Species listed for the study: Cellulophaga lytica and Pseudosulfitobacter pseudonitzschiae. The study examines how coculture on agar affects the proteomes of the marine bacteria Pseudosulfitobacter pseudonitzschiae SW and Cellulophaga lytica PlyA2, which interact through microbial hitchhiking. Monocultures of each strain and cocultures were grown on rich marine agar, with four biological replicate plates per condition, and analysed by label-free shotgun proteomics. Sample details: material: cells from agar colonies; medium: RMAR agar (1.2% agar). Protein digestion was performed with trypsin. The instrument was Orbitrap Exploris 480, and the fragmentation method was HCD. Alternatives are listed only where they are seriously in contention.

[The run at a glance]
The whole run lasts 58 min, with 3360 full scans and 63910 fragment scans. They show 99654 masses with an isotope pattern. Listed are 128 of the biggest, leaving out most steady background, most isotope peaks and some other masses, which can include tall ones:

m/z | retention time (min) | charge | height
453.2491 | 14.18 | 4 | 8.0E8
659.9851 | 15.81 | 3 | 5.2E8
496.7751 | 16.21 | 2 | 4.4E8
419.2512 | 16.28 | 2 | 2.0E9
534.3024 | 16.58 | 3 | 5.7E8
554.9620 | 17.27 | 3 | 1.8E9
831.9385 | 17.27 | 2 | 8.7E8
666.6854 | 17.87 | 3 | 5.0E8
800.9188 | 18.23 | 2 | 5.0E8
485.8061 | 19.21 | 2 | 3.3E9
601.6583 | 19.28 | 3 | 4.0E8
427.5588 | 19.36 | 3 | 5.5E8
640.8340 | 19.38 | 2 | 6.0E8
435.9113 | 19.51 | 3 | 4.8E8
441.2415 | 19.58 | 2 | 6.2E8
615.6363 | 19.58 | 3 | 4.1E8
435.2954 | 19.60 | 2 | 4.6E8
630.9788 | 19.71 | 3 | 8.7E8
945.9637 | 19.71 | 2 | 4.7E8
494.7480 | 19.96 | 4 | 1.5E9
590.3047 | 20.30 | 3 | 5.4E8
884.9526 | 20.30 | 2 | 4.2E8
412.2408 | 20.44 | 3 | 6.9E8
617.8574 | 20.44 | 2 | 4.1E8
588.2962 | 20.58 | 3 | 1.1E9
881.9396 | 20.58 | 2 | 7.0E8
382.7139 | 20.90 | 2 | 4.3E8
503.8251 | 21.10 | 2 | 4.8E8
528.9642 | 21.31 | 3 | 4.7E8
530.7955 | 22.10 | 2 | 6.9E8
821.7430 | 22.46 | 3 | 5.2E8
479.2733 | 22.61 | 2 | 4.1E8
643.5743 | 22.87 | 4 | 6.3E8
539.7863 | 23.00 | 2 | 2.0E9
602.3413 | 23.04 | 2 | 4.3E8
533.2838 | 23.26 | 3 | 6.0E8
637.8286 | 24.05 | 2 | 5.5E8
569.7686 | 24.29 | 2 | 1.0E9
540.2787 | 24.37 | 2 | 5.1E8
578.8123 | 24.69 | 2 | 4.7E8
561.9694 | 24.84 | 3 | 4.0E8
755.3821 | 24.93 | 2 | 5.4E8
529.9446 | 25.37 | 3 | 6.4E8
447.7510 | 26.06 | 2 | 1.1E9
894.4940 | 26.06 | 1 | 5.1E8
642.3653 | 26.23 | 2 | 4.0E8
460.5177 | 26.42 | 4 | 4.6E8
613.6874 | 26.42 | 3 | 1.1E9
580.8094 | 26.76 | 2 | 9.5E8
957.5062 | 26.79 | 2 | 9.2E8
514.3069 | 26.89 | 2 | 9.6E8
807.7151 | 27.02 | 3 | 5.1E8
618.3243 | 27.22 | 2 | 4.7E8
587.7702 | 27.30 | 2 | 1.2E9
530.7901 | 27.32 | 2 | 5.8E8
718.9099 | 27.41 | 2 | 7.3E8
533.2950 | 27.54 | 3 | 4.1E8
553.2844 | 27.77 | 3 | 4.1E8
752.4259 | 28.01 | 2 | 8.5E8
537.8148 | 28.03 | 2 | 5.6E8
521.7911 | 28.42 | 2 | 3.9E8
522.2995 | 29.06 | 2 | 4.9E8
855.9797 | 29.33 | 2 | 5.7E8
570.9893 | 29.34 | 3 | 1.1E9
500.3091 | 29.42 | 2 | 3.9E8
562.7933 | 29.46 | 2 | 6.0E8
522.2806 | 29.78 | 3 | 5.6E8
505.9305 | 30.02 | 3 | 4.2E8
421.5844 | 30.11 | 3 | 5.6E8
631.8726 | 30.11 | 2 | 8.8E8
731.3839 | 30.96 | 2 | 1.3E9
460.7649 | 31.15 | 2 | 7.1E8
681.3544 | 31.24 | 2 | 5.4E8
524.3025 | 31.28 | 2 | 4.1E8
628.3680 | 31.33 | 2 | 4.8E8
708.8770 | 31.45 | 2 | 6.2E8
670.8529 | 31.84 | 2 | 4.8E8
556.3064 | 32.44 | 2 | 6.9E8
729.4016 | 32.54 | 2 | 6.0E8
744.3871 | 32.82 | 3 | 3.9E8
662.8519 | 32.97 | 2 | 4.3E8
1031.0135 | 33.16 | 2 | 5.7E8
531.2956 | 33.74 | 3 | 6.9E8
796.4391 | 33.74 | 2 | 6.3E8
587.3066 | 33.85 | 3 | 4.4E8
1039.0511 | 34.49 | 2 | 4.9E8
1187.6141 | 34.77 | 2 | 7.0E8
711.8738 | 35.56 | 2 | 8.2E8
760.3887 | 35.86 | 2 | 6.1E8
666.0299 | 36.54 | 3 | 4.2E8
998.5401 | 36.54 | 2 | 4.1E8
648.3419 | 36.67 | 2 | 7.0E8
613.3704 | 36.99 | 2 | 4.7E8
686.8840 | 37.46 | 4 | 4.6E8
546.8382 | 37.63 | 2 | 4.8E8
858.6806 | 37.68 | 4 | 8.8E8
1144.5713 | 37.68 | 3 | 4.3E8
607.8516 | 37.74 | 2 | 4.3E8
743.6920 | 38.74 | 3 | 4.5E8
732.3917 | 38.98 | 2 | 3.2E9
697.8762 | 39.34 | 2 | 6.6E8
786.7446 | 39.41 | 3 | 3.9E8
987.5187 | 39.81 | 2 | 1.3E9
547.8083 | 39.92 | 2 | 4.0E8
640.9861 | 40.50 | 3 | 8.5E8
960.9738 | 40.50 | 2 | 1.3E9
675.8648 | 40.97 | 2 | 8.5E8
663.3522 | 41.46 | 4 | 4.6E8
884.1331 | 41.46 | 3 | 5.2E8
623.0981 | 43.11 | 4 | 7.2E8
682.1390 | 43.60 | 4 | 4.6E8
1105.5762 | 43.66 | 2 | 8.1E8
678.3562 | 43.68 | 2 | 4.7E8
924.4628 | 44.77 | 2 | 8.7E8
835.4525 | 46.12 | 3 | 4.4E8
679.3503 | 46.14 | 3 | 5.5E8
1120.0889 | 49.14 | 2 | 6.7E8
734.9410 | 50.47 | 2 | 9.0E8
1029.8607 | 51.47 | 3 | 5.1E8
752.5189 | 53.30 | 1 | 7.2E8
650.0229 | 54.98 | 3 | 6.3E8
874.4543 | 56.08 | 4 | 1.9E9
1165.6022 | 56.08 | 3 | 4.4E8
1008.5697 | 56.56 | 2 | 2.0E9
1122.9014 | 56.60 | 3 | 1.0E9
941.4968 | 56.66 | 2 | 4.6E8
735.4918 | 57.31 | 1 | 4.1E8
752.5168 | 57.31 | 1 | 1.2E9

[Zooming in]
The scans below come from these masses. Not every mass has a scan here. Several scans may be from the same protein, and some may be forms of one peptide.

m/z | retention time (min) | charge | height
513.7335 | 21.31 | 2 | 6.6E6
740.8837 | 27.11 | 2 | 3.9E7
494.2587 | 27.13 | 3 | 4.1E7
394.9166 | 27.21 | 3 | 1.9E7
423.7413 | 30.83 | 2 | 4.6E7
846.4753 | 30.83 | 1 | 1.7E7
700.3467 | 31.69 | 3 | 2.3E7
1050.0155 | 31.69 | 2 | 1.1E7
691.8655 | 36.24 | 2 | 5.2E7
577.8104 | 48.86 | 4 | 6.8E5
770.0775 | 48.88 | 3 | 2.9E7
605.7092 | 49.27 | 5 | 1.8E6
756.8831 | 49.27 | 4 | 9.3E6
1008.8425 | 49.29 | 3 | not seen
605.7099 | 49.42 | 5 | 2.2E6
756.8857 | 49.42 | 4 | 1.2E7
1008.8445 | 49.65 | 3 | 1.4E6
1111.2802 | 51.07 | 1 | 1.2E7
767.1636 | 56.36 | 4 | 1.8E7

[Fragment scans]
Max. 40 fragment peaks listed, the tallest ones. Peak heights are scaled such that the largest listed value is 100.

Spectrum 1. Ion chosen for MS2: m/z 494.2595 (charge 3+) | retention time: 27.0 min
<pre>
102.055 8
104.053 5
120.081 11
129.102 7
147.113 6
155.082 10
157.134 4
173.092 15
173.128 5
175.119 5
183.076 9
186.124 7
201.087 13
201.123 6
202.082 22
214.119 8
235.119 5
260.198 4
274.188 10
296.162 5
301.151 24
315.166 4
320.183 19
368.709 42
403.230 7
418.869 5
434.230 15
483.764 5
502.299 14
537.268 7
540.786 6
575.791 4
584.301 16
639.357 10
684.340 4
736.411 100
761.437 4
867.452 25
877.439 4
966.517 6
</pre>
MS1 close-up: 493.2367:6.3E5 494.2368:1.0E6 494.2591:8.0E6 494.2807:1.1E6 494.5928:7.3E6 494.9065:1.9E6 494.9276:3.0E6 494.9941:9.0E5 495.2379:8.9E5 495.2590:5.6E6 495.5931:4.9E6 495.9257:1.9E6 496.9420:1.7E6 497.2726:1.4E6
Plausible peptides: {"EALSNVMPHVEVR": "99%"}
Source protein: Small ribosomal subunit protein uS7 (rpsG, F0REY9)
Interpreted peaks:
* 102.06 = a1
* 104.05 = M immonium
* 173.09 = a2
* 173.13 = LS-CO internal
* 175.12 = y1
* 183.08 = b2-H2O
* 186.12 = NV-CO internal
* 201.09 = b2
* 201.12 = LS internal
* 202.08 = SN internal
* 214.12 = NV internal
* 235.12 = PH internal
* 274.19 = y2
* 296.16 = b3-H2O
* 301.15 = SNV internal
* 315.17 = LSN internal
* 320.18 = y5^2
* 368.71 = y6^2
* 403.23 = y3
* 434.23 = y7^2
* 483.76 = y8^2
* 502.30 = y4
* 540.79 = y9^2
* 575.79 = y10-NH3^2
* 584.30 = y10^2
* 639.36 = y5
* 736.41 = y6
* 867.45 = y7
* 966.52 = y8

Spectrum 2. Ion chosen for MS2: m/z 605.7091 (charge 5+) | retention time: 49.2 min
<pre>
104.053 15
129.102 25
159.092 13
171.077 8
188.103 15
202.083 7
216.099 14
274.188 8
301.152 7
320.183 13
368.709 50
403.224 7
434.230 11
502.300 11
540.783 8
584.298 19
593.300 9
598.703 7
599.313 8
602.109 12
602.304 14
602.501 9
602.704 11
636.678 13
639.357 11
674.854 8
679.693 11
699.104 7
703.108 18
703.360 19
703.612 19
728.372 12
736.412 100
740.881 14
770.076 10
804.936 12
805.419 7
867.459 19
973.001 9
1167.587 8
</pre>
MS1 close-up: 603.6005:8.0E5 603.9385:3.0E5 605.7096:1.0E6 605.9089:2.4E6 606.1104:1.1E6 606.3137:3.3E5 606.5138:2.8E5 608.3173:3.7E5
Relative to scan 1, the neutral mass is about 1543.75 Da heavier. Recurring here: scan 1's y5, y5^2, y6, y6^2, y7, y7^2, y9^2 and y10^2.
Plausible peptides: {"NTDEEKSALELWKEALSNVMPHVEVR": "99%"}
Source protein: Small ribosomal subunit protein uS7 (rpsG, F0REY9)
Interpreted peaks:
* 104.05 = M immonium
* 159.09 = W immonium
* 188.10 = a2
* 202.08 = SN internal
* 216.10 = b2
* 274.19 = y2
* 301.15 = SNV internal
* 320.18 = y5^2
* 368.71 = y6^2
* 403.22 = y3
* 434.23 = y7^2
* 502.30 = y4
* 540.78 = y9^2
* 584.30 = y10^2
* 602.11 = prec-H2O^5
* 602.30 = prec-NH3^5
* 602.50 = prec-NH3^5+i
* 602.70 = prec-NH3^5+2i
* 636.68 = y16^3
* 639.36 = y5
* 679.69 = y17^3
* 736.41 = y6
* 740.88 = y13^2
* 770.08 = y20^3
* 804.94 = y14^2
* 867.46 = y7
* 1167.59 = y10

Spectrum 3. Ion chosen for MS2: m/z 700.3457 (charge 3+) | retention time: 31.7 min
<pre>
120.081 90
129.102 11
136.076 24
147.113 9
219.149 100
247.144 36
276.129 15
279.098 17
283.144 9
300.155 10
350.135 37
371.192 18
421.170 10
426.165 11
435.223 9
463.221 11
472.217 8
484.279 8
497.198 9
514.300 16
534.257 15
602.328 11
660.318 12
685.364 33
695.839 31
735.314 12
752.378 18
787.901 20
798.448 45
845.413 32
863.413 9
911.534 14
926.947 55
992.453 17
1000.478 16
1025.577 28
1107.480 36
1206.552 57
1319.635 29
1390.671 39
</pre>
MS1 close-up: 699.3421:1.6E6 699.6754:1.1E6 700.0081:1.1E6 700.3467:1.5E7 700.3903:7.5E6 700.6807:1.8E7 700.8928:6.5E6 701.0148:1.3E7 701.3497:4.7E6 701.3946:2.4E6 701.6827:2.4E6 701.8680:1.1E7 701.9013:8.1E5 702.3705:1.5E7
Plausible peptides: {"VFYDAIAIVDEKNTDEEK": "99%"}
Source protein: Small ribosomal subunit protein uS7 (rpsG, F0REY9)
Interpreted peaks:
* 120.08 = F immonium
* 129.10 = y1-H2O
* 136.08 = Y immonium
* 147.11 = y1
* 219.15 = a2
* 247.14 = b2
* 279.10 = YD internal
* 300.16 = DAI internal
* 350.14 = YDA internal
* 371.19 = DAIA internal
* 426.17 = FYD internal
* 463.22 = YDAI internal
* 660.32 = y11^2
* 695.84 = y12^2
* 735.31 = y6
* 752.38 = y13^2
* 787.90 = y14^2
* 845.41 = y15^2
* 863.41 = y7
* 926.95 = y16^2
* 992.45 = y8
* 1000.48 = y17^2
* 1107.48 = y9
* 1206.55 = y10
* 1319.64 = y11
* 1390.67 = y12

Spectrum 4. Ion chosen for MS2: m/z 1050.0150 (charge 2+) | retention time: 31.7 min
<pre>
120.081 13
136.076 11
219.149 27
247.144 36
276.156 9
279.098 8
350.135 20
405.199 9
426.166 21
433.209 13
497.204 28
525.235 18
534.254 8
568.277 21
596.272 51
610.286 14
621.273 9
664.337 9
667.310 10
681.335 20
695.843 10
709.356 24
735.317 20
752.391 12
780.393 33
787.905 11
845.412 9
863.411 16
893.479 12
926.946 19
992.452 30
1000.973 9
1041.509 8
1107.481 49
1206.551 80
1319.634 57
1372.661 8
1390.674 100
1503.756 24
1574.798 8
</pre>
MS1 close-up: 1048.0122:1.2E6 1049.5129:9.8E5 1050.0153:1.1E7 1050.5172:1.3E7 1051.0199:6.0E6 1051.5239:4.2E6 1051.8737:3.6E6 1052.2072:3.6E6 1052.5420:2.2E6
Same neutral mass as scan 3, at another charge and at about the same time. The peaks in common include scan 3's y9, y10, y11, y12, y12^2, y14^2, y15^2 and y16^2.
Plausible peptides: {"VFYDAIAIVDEKNTDEEK": "99%"}
Source protein: Small ribosomal subunit protein uS7 (rpsG, F0REY9)
Interpreted peaks:
* 120.08 = F immonium
* 136.08 = Y immonium
* 219.15 = a2
* 247.14 = b2
* 276.16 = y2
* 279.10 = YD internal
* 350.14 = YDA internal
* 405.20 = y3
* 426.17 = FYD internal
* 497.20 = FYDA internal
* 525.24 = b4
* 568.28 = a5
* 596.27 = b5
* 621.27 = y5
* 695.84 = y12^2
* 709.36 = b6
* 735.32 = y6
* 780.39 = b7
* 787.91 = y14^2
* 845.41 = y15^2
* 863.41 = y7
* 893.48 = b8
* 926.95 = y16^2
* 992.45 = y8
* 1041.51 = prec-NH3^2
* 1107.48 = y9
* 1206.55 = y10
* 1319.63 = y11
* 1372.66 = y12-H2O
* 1390.67 = y12
* 1503.76 = y13
* 1574.80 = y14

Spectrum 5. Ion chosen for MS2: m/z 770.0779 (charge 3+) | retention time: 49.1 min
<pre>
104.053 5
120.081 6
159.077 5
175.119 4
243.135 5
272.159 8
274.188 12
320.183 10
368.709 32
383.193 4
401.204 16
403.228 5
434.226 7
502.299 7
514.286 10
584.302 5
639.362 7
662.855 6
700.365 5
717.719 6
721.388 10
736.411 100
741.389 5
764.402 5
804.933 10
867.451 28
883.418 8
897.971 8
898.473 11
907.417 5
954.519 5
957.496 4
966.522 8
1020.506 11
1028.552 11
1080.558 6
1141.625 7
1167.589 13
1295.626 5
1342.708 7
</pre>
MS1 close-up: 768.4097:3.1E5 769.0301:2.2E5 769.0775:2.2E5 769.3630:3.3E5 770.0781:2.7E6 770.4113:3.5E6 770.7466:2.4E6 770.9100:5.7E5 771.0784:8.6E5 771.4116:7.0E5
Compared with scan 2, the neutral mass is about 716.30 Da lighter. Recurring here: that scan's y5^2, y6, y6^2, y7, y7^2, y10, y10^2 and y14^2.
Plausible peptides: {"SALELWKEALSNVMPHVEVR": "99%"}
Source protein: Small ribosomal subunit protein uS7 (rpsG, F0REY9)
Interpreted peaks:
* 104.05 = M immonium
* 159.08 = b2
* 175.12 = y1
* 243.14 = LE internal
* 272.16 = b3
* 274.19 = y2
* 320.18 = y5^2
* 368.71 = y6^2
* 383.19 = b4-H2O
* 401.20 = b4
* 403.23 = y3
* 434.23 = y7^2
* 502.30 = y4
* 514.29 = b5
* 584.30 = y10^2
* 639.36 = y5
* 662.86 = b12-H2O^2
* 700.37 = b6
* 721.39 = b13^2
* 736.41 = y6
* 764.40 = prec-NH3^3
* 804.93 = y14^2
* 867.45 = y7
* 897.97 = y15^2
* 898.47 = y15^2+i
* 954.52 = y16^2
* 957.50 = b8
* 966.52 = y8
* 1028.55 = b9
* 1080.56 = y9
* 1141.63 = b10
* 1167.59 = y10
* 1342.71 = b12

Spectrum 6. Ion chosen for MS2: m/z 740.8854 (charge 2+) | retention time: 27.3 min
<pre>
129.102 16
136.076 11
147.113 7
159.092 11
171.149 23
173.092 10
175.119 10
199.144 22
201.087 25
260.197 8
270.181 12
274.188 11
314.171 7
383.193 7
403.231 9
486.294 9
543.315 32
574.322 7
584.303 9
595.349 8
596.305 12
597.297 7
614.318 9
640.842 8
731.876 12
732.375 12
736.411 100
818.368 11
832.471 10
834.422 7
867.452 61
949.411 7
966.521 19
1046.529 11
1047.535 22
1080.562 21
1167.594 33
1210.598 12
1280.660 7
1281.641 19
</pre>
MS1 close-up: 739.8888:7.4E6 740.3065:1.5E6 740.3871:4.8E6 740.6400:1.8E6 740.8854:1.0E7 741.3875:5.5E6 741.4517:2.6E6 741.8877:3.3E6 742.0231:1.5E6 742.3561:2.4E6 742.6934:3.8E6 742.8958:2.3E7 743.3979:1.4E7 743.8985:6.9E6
Same neutral mass as scan 1, at another charge and at about the same time. The peaks in common include scan 1's b2, y1, y2, y3, y6, y7, y8 and y10^2.
Plausible peptides: {"EALSNVMPHVEVR": "99%"}
Source protein: Small ribosomal subunit protein uS7 (rpsG, F0REY9)
Interpreted peaks:
* 173.09 = a2
* 175.12 = y1
* 201.09 = b2
* 274.19 = y2
* 314.17 = b3
* 383.19 = b4-H2O
* 403.23 = y3
* 584.30 = y10^2
* 596.31 = b6-H2O
* 614.32 = b6
* 640.84 = y11^2
* 731.88 = prec-H2O^2
* 732.38 = prec-NH3^2
* 736.41 = y6
* 867.45 = y7
* 966.52 = y8
* 1080.56 = y9
* 1167.59 = y10

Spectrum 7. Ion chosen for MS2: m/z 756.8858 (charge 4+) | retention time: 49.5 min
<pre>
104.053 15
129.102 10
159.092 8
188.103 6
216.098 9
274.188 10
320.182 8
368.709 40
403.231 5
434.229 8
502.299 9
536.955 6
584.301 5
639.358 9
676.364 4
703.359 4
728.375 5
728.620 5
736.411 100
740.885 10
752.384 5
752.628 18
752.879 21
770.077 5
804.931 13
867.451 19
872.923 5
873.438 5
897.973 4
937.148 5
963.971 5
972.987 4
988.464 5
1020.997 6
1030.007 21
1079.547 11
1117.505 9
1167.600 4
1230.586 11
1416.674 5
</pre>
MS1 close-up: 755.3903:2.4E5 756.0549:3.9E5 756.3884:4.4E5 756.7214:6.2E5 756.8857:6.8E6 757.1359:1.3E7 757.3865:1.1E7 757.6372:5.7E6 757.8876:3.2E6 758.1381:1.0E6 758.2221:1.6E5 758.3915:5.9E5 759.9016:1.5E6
The same neutral mass as scan 2, at another charge and at about the same time. The peaks in common include that scan's y6^2, y7, y7^2, y10, y10^2, y13^2, y14^2 and y20^3.
Plausible peptides: {"NTDEEKSALELWKEALSNVMPHVEVR": "99%"}
Source protein: Small ribosomal subunit protein uS7 (rpsG, F0REY9)
Interpreted peaks:
* 104.05 = M immonium
* 159.09 = W immonium
* 188.10 = a2
* 216.10 = b2
* 274.19 = y2
* 320.18 = y5^2
* 368.71 = y6^2
* 403.23 = y3
* 434.23 = y7^2
* 502.30 = y4
* 536.96 = y14^3
* 584.30 = y10^2
* 639.36 = y5
* 676.36 = y12^2
* 728.38 = y25^4
* 728.62 = y25^4+i
* 736.41 = y6
* 740.89 = y13^2
* 752.38 = prec-H2O^4
* 752.63 = prec-NH3^4
* 752.88 = prec-NH3^4+i
* 770.08 = y20^3
* 804.93 = y14^2
* 867.45 = y7
* 872.92 = b15^2
* 897.97 = y15^2
* 937.15 = y24^3
* 963.97 = b17-H2O^2
* 972.99 = b17^2
* 988.46 = b9
* 1021.00 = b18-H2O^2
* 1030.01 = b18^2
* 1079.55 = b19^2
* 1117.51 = b10
* 1167.60 = y10
* 1230.59 = b11
* 1416.67 = b12

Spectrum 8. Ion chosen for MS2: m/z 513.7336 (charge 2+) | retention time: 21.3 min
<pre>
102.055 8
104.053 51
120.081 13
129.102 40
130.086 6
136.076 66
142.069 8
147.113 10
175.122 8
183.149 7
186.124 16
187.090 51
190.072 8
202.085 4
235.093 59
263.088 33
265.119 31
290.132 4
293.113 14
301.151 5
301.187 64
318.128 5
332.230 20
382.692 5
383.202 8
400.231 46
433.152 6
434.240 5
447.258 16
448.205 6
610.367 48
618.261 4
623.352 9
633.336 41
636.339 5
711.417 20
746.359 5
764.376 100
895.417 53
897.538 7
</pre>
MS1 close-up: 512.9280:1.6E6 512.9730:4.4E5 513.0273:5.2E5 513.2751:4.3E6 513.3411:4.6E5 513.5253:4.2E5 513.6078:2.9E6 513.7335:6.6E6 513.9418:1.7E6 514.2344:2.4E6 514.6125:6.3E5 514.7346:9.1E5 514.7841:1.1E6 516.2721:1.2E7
Plausible peptides: {"MMMWDGKK": "99%"}
Source protein: Small ribosomal subunit protein uS7 (rpsG, F0REY9)
Interpreted peaks:
* 104.05 = M immonium
* 129.10 = y1-H2O
* 130.09 = y1-NH3
* 147.11 = y1
* 186.12 = GK internal
* 235.09 = a2
* 263.09 = b2
* 290.13 = MW-CO internal
* 301.15 = DGK internal
* 318.13 = MW internal
* 332.23 = y3
* 382.69 = y6^2
* 433.15 = MWD internal
* 447.26 = y4
* 633.34 = y5
* 746.36 = y6-H2O
* 764.38 = y6
* 895.42 = y7

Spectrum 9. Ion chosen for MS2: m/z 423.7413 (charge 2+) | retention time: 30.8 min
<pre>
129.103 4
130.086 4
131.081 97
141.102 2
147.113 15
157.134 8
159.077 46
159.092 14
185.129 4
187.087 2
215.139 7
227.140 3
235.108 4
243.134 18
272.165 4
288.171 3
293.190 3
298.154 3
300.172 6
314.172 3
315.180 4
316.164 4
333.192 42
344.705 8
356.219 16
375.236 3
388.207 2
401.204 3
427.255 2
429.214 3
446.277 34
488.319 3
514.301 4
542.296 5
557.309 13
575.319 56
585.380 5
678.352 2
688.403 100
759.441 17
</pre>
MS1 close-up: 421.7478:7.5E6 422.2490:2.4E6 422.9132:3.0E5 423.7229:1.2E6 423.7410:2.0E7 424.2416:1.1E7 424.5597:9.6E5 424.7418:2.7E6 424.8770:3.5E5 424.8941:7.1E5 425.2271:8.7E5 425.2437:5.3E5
Plausible peptides: {"SALELWK": "99%"}
Source protein: Small ribosomal subunit protein uS7 (rpsG, F0REY9)
Interpreted peaks:
* 129.10 = y1-H2O
* 130.09 = y1-NH3
* 131.08 = a2
* 147.11 = y1
* 157.13 = AL-CO internal
* 159.08 = b2
* 159.09 = W immonium
* 185.13 = AL internal
* 215.14 = LE-CO internal
* 243.13 = LE internal
* 300.17 = LW internal
* 314.17 = ALE internal
* 315.18 = y2-H2O
* 316.16 = y2-NH3
* 333.19 = y2
* 344.71 = y5^2
* 356.22 = LEL internal
* 401.20 = b4
* 427.26 = ALEL internal
* 429.21 = ELW internal
* 446.28 = y3
* 542.30 = LELW internal
* 557.31 = y4-H2O
* 575.32 = y4
* 688.40 = y5
* 759.44 = y6

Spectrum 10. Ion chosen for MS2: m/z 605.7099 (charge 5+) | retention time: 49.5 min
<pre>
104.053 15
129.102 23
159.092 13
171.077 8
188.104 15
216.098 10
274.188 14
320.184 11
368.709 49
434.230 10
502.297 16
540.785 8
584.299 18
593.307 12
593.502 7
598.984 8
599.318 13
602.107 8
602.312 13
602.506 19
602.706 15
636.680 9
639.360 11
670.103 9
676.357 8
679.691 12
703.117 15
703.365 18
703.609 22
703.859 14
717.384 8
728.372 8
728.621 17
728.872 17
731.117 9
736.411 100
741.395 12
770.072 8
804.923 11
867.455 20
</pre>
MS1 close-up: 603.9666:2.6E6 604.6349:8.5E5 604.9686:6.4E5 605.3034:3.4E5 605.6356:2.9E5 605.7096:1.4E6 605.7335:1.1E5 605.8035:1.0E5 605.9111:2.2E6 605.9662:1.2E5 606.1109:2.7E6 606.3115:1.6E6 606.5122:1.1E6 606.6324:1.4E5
Same neutral mass as scan 7, at another charge and at about the same time. Recurring here: scan 7's y6, y6^2, y7, y7^2, y10^2, y12^2, y14^2 and y20^3.
Plausible peptides: {"NTDEEKSALELWKEALSNVMPHVEVR": "99%"}
Source protein: Small ribosomal subunit protein uS7 (rpsG, F0REY9)
Interpreted peaks:
* 104.05 = M immonium
* 159.09 = W immonium
* 188.10 = a2
* 216.10 = b2
* 274.19 = y2
* 320.18 = y5^2
* 368.71 = y6^2
* 434.23 = y7^2
* 502.30 = y4
* 540.79 = y9^2
* 584.30 = y10^2
* 598.98 = y15^3
* 599.32 = y15^3+i
* 602.11 = prec-H2O^5
* 602.31 = prec-NH3^5
* 636.68 = y16^3
* 639.36 = y5
* 676.36 = y12^2
* 679.69 = y17^3
* 717.38 = y18^3
* 736.41 = y6
* 770.07 = y20^3
* 804.92 = y14^2
* 867.46 = y7

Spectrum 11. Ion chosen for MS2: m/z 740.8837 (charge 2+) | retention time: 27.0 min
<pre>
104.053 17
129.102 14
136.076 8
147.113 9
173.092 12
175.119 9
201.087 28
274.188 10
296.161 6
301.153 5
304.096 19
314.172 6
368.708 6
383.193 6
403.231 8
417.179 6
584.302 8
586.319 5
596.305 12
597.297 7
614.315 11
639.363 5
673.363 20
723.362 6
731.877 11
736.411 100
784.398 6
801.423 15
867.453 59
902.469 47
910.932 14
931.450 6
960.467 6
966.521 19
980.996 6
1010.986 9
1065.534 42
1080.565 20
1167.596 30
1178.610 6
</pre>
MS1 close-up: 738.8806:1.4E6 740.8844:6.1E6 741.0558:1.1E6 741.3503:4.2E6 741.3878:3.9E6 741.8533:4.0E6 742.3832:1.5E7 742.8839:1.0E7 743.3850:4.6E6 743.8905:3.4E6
Same precursor as scan 6 and at about the same time. The peaks in common include that scan's y2, y3, y6, y7, y8, y9, y10 and y10^2.
Plausible peptides: {"EALSNVMPHVEVR": "99%"}
Source protein: Small ribosomal subunit protein uS7 (rpsG, F0REY9)
Interpreted peaks:
* 104.05 = M immonium
* 173.09 = a2
* 175.12 = y1
* 201.09 = b2
* 274.19 = y2
* 296.16 = b3-H2O
* 301.15 = SNV internal
* 314.17 = b3
* 368.71 = y6^2
* 383.19 = b4-H2O
* 403.23 = y3
* 584.30 = y10^2
* 586.32 = a6
* 596.31 = b6-H2O
* 614.32 = b6
* 639.36 = y5
* 731.88 = prec-H2O^2
* 736.41 = y6
* 867.45 = y7
* 966.52 = y8
* 1080.57 = y9
* 1167.60 = y10

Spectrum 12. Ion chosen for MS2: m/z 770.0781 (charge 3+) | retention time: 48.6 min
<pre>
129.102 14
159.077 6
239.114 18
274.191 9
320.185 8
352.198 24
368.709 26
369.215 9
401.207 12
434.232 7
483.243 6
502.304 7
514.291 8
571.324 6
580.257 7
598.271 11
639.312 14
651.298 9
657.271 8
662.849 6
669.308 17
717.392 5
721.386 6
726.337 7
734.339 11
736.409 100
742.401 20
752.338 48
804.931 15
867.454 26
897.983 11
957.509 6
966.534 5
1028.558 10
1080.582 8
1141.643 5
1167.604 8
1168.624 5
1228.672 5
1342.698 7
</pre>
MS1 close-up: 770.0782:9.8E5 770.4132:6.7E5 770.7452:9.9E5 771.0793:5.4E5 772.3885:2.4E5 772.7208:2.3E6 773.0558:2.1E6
The same precursor as scan 5. Shared peaks include scan 5's y6^2, y7, y7^2, y8, y9, y10, y14^2 and y15^2.
Plausible peptides: {"SALELWKEALSNVMPHVEVR": "99%"}
Source protein: Small ribosomal subunit protein uS7 (rpsG, F0REY9)
Interpreted peaks:
* 159.08 = b2
* 274.19 = y2
* 320.19 = y5^2
* 368.71 = y6^2
* 401.21 = b4
* 434.23 = y7^2
* 502.30 = y4
* 514.29 = b5
* 571.32 = b10^2
* 662.85 = b12-H2O^2
* 717.39 = y18^3
* 721.39 = b13^2
* 736.41 = y6
* 804.93 = y14^2
* 867.45 = y7
* 897.98 = y15^2
* 957.51 = b8
* 966.53 = y8
* 1028.56 = b9
* 1080.58 = y9
* 1141.64 = b10
* 1167.60 = y10
* 1228.67 = b11
* 1342.70 = b12

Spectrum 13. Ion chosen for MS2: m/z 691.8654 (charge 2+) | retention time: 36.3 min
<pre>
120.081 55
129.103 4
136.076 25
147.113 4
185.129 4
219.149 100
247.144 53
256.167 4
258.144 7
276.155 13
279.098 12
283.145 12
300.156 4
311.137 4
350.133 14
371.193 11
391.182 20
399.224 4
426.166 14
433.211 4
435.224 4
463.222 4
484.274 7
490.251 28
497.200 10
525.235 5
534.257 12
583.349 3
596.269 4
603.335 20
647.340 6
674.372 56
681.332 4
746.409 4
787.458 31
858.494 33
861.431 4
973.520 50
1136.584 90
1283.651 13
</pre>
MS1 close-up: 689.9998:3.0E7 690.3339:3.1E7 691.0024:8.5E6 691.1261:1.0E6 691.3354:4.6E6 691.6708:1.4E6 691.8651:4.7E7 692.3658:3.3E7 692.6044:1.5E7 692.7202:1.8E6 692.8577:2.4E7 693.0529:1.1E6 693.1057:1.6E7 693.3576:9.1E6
Against scan 3, the neutral mass is about 716.30 Da lighter. The peaks in common include scan 3's b2 and y1. Shifted by that mass: that scan's y8 to 276.16 (y2 here), y9 to 391.18 (y3 here), y10 to 490.25 (y4 here), y11 to 603.34 (y5 here), y12 to 674.37 (y6 here).
Plausible peptides: {"VFYDAIAIVDEK": "99%"}
Source protein: Small ribosomal subunit protein uS7 (rpsG, F0REY9)
Interpreted peaks:
* 120.08 = F immonium
* 129.10 = y1-H2O
* 136.08 = Y immonium
* 147.11 = y1
* 185.13 = AI internal
* 219.15 = a2
* 247.14 = b2
* 256.17 = AIA internal
* 258.14 = y2-H2O
* 276.16 = y2
* 279.10 = YD internal
* 283.15 = FY-CO internal
* 300.16 = DAI internal
* 311.14 = FY internal
* 350.13 = YDA internal
* 371.19 = DAIA internal
* 391.18 = y3
* 399.22 = AIVD internal
* 426.17 = FYD internal
* 463.22 = YDAI internal
* 490.25 = y4
* 497.20 = FYDA internal
* 525.24 = b4
* 596.27 = b5
* 603.34 = y5
* 674.37 = y6
* 787.46 = y7
* 858.49 = y8
* 973.52 = y9
* 1136.58 = y10
* 1283.65 = y11

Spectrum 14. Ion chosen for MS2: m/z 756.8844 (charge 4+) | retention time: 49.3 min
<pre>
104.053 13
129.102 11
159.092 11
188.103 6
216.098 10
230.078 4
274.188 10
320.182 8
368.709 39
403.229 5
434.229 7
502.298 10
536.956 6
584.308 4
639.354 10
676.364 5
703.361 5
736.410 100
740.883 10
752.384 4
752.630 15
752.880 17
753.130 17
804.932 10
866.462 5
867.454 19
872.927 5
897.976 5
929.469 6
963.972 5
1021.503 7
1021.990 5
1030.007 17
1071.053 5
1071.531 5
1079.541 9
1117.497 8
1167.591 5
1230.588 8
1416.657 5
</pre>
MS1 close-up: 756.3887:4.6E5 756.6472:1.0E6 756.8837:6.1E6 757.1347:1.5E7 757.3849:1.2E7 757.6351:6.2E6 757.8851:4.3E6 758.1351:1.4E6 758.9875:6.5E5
Same neutral mass as scan 2, at another charge and at about the same time. The peaks in common include scan 2's y6, y6^2, y7, y7^2, y10, y10^2, y13^2 and y14^2.
Plausible peptides: {"NTDEEKSALELWKEALSNVMPHVEVR": "99%"}
Source protein: Small ribosomal subunit protein uS7 (rpsG, F0REY9)
Interpreted peaks:
* 104.05 = M immonium
* 159.09 = W immonium
* 188.10 = a2
* 216.10 = b2
* 274.19 = y2
* 320.18 = y5^2
* 368.71 = y6^2
* 403.23 = y3
* 434.23 = y7^2
* 502.30 = y4
* 536.96 = y14^3
* 584.31 = y10^2
* 639.35 = y5
* 676.36 = y12^2
* 736.41 = y6
* 740.88 = y13^2
* 752.38 = prec-H2O^4
* 752.63 = prec-NH3^4
* 752.88 = prec-NH3^4+i
* 753.13 = prec-NH3^4+2i
* 804.93 = y14^2
* 867.45 = y7
* 872.93 = b15^2
* 897.98 = y15^2
* 929.47 = b16^2
* 963.97 = b17-H2O^2
* 1021.50 = b18-NH3^2
* 1030.01 = b18^2
* 1079.54 = b19^2
* 1117.50 = b10
* 1167.59 = y10
* 1230.59 = b11
* 1416.66 = b12

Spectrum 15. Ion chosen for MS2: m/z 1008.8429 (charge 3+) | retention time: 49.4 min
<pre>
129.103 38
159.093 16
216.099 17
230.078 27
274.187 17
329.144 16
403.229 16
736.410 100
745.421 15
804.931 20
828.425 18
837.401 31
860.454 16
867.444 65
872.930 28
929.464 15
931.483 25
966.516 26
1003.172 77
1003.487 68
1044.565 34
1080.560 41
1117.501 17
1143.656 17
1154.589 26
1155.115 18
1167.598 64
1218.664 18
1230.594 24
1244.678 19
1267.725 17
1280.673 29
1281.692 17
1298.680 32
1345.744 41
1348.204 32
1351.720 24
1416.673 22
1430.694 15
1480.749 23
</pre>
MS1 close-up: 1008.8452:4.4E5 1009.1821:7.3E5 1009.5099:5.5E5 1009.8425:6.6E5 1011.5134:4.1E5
The same neutral mass as scan 14, at another charge and at about the same time. Recurring here: scan 14's b15^2, b16^2, y2, y3, y6, y7, y10 and y14^2.
Plausible peptides: {"NTDEEKSALELWKEALSNVMPHVEVR": "99%"}
Source protein: Small ribosomal subunit protein uS7 (rpsG, F0REY9)
Interpreted peaks:
* 159.09 = W immonium
* 216.10 = b2
* 274.19 = y2
* 403.23 = y3
* 736.41 = y6
* 804.93 = y14^2
* 837.40 = b14^2
* 867.44 = y7
* 872.93 = b15^2
* 929.46 = b16^2
* 966.52 = y8
* 1003.17 = prec-NH3^3
* 1080.56 = y9
* 1117.50 = b10
* 1154.59 = y20^2
* 1167.60 = y10
* 1218.66 = y21^2
* 1230.59 = b11
* 1280.67 = y11
* 1351.72 = y12
* 1416.67 = b12
* 1480.75 = y13

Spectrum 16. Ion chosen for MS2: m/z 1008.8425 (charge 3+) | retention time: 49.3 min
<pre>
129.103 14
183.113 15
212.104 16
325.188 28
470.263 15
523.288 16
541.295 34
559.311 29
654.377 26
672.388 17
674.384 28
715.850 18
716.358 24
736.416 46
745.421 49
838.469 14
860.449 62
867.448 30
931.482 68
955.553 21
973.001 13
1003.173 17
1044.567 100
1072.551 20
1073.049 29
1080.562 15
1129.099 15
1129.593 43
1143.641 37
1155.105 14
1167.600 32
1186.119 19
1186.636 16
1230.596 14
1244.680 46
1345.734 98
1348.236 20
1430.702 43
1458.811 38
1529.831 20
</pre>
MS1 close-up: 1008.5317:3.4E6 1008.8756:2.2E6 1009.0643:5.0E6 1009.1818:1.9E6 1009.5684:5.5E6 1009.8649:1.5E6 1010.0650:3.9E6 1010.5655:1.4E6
The same precursor as scan 15 and at about the same time. Recurring here: scan 15's b11, y6, y7, y9 and y10.
Plausible peptides: {"NTDEEKSALELWKEALSNVMPHVEVR": "60%"}
Source protein: Small ribosomal subunit protein uS7 (rpsG, F0REY9), if the peptide is right
Interpreted peaks:
* 736.42 = y6
* 867.45 = y7
* 1003.17 = prec-NH3^3
* 1080.56 = y9
* 1167.60 = y10
* 1230.60 = b11

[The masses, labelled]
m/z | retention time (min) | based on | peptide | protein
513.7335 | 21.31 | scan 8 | MMMWDGKK | rpsG
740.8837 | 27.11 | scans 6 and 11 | EALSNVMPHVEVR | rpsG
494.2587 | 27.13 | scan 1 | EALSNVMPHVEVR | rpsG
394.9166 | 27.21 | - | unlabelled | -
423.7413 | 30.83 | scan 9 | SALELWK | rpsG
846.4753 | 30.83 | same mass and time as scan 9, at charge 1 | SALELWK | rpsG
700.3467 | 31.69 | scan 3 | VFYDAIAIVDEKNTDEEK | rpsG
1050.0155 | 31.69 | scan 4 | VFYDAIAIVDEKNTDEEK | rpsG
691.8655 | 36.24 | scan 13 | VFYDAIAIVDEK | rpsG
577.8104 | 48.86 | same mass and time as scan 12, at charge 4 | SALELWKEALSNVMPHVEVR | rpsG
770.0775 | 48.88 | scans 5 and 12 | SALELWKEALSNVMPHVEVR | rpsG
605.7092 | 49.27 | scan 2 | NTDEEKSALELWKEALSNVMPHVEVR | rpsG
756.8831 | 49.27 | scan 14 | NTDEEKSALELWKEALSNVMPHVEVR | rpsG
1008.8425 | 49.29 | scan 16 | NTDEEKSALELWKEALSNVMPHVEVR (uncertain) | rpsG, if the peptide is right
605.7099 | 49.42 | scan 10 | NTDEEKSALELWKEALSNVMPHVEVR | rpsG
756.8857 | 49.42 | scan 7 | NTDEEKSALELWKEALSNVMPHVEVR | rpsG
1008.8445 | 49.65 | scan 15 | NTDEEKSALELWKEALSNVMPHVEVR | rpsG
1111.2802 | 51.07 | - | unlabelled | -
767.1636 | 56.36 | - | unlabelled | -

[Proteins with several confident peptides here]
- Scans 1, 2, 3, 4, 5, 6, 7, 8, 9, 10, 11, 12, 13, 14 and 15: 7 peptides of Small ribosomal subunit protein uS7 (rpsG, F0REY9). These scans cover residues 28-35 and 41-78 of its 158 residues. Scan 16 may belong here too.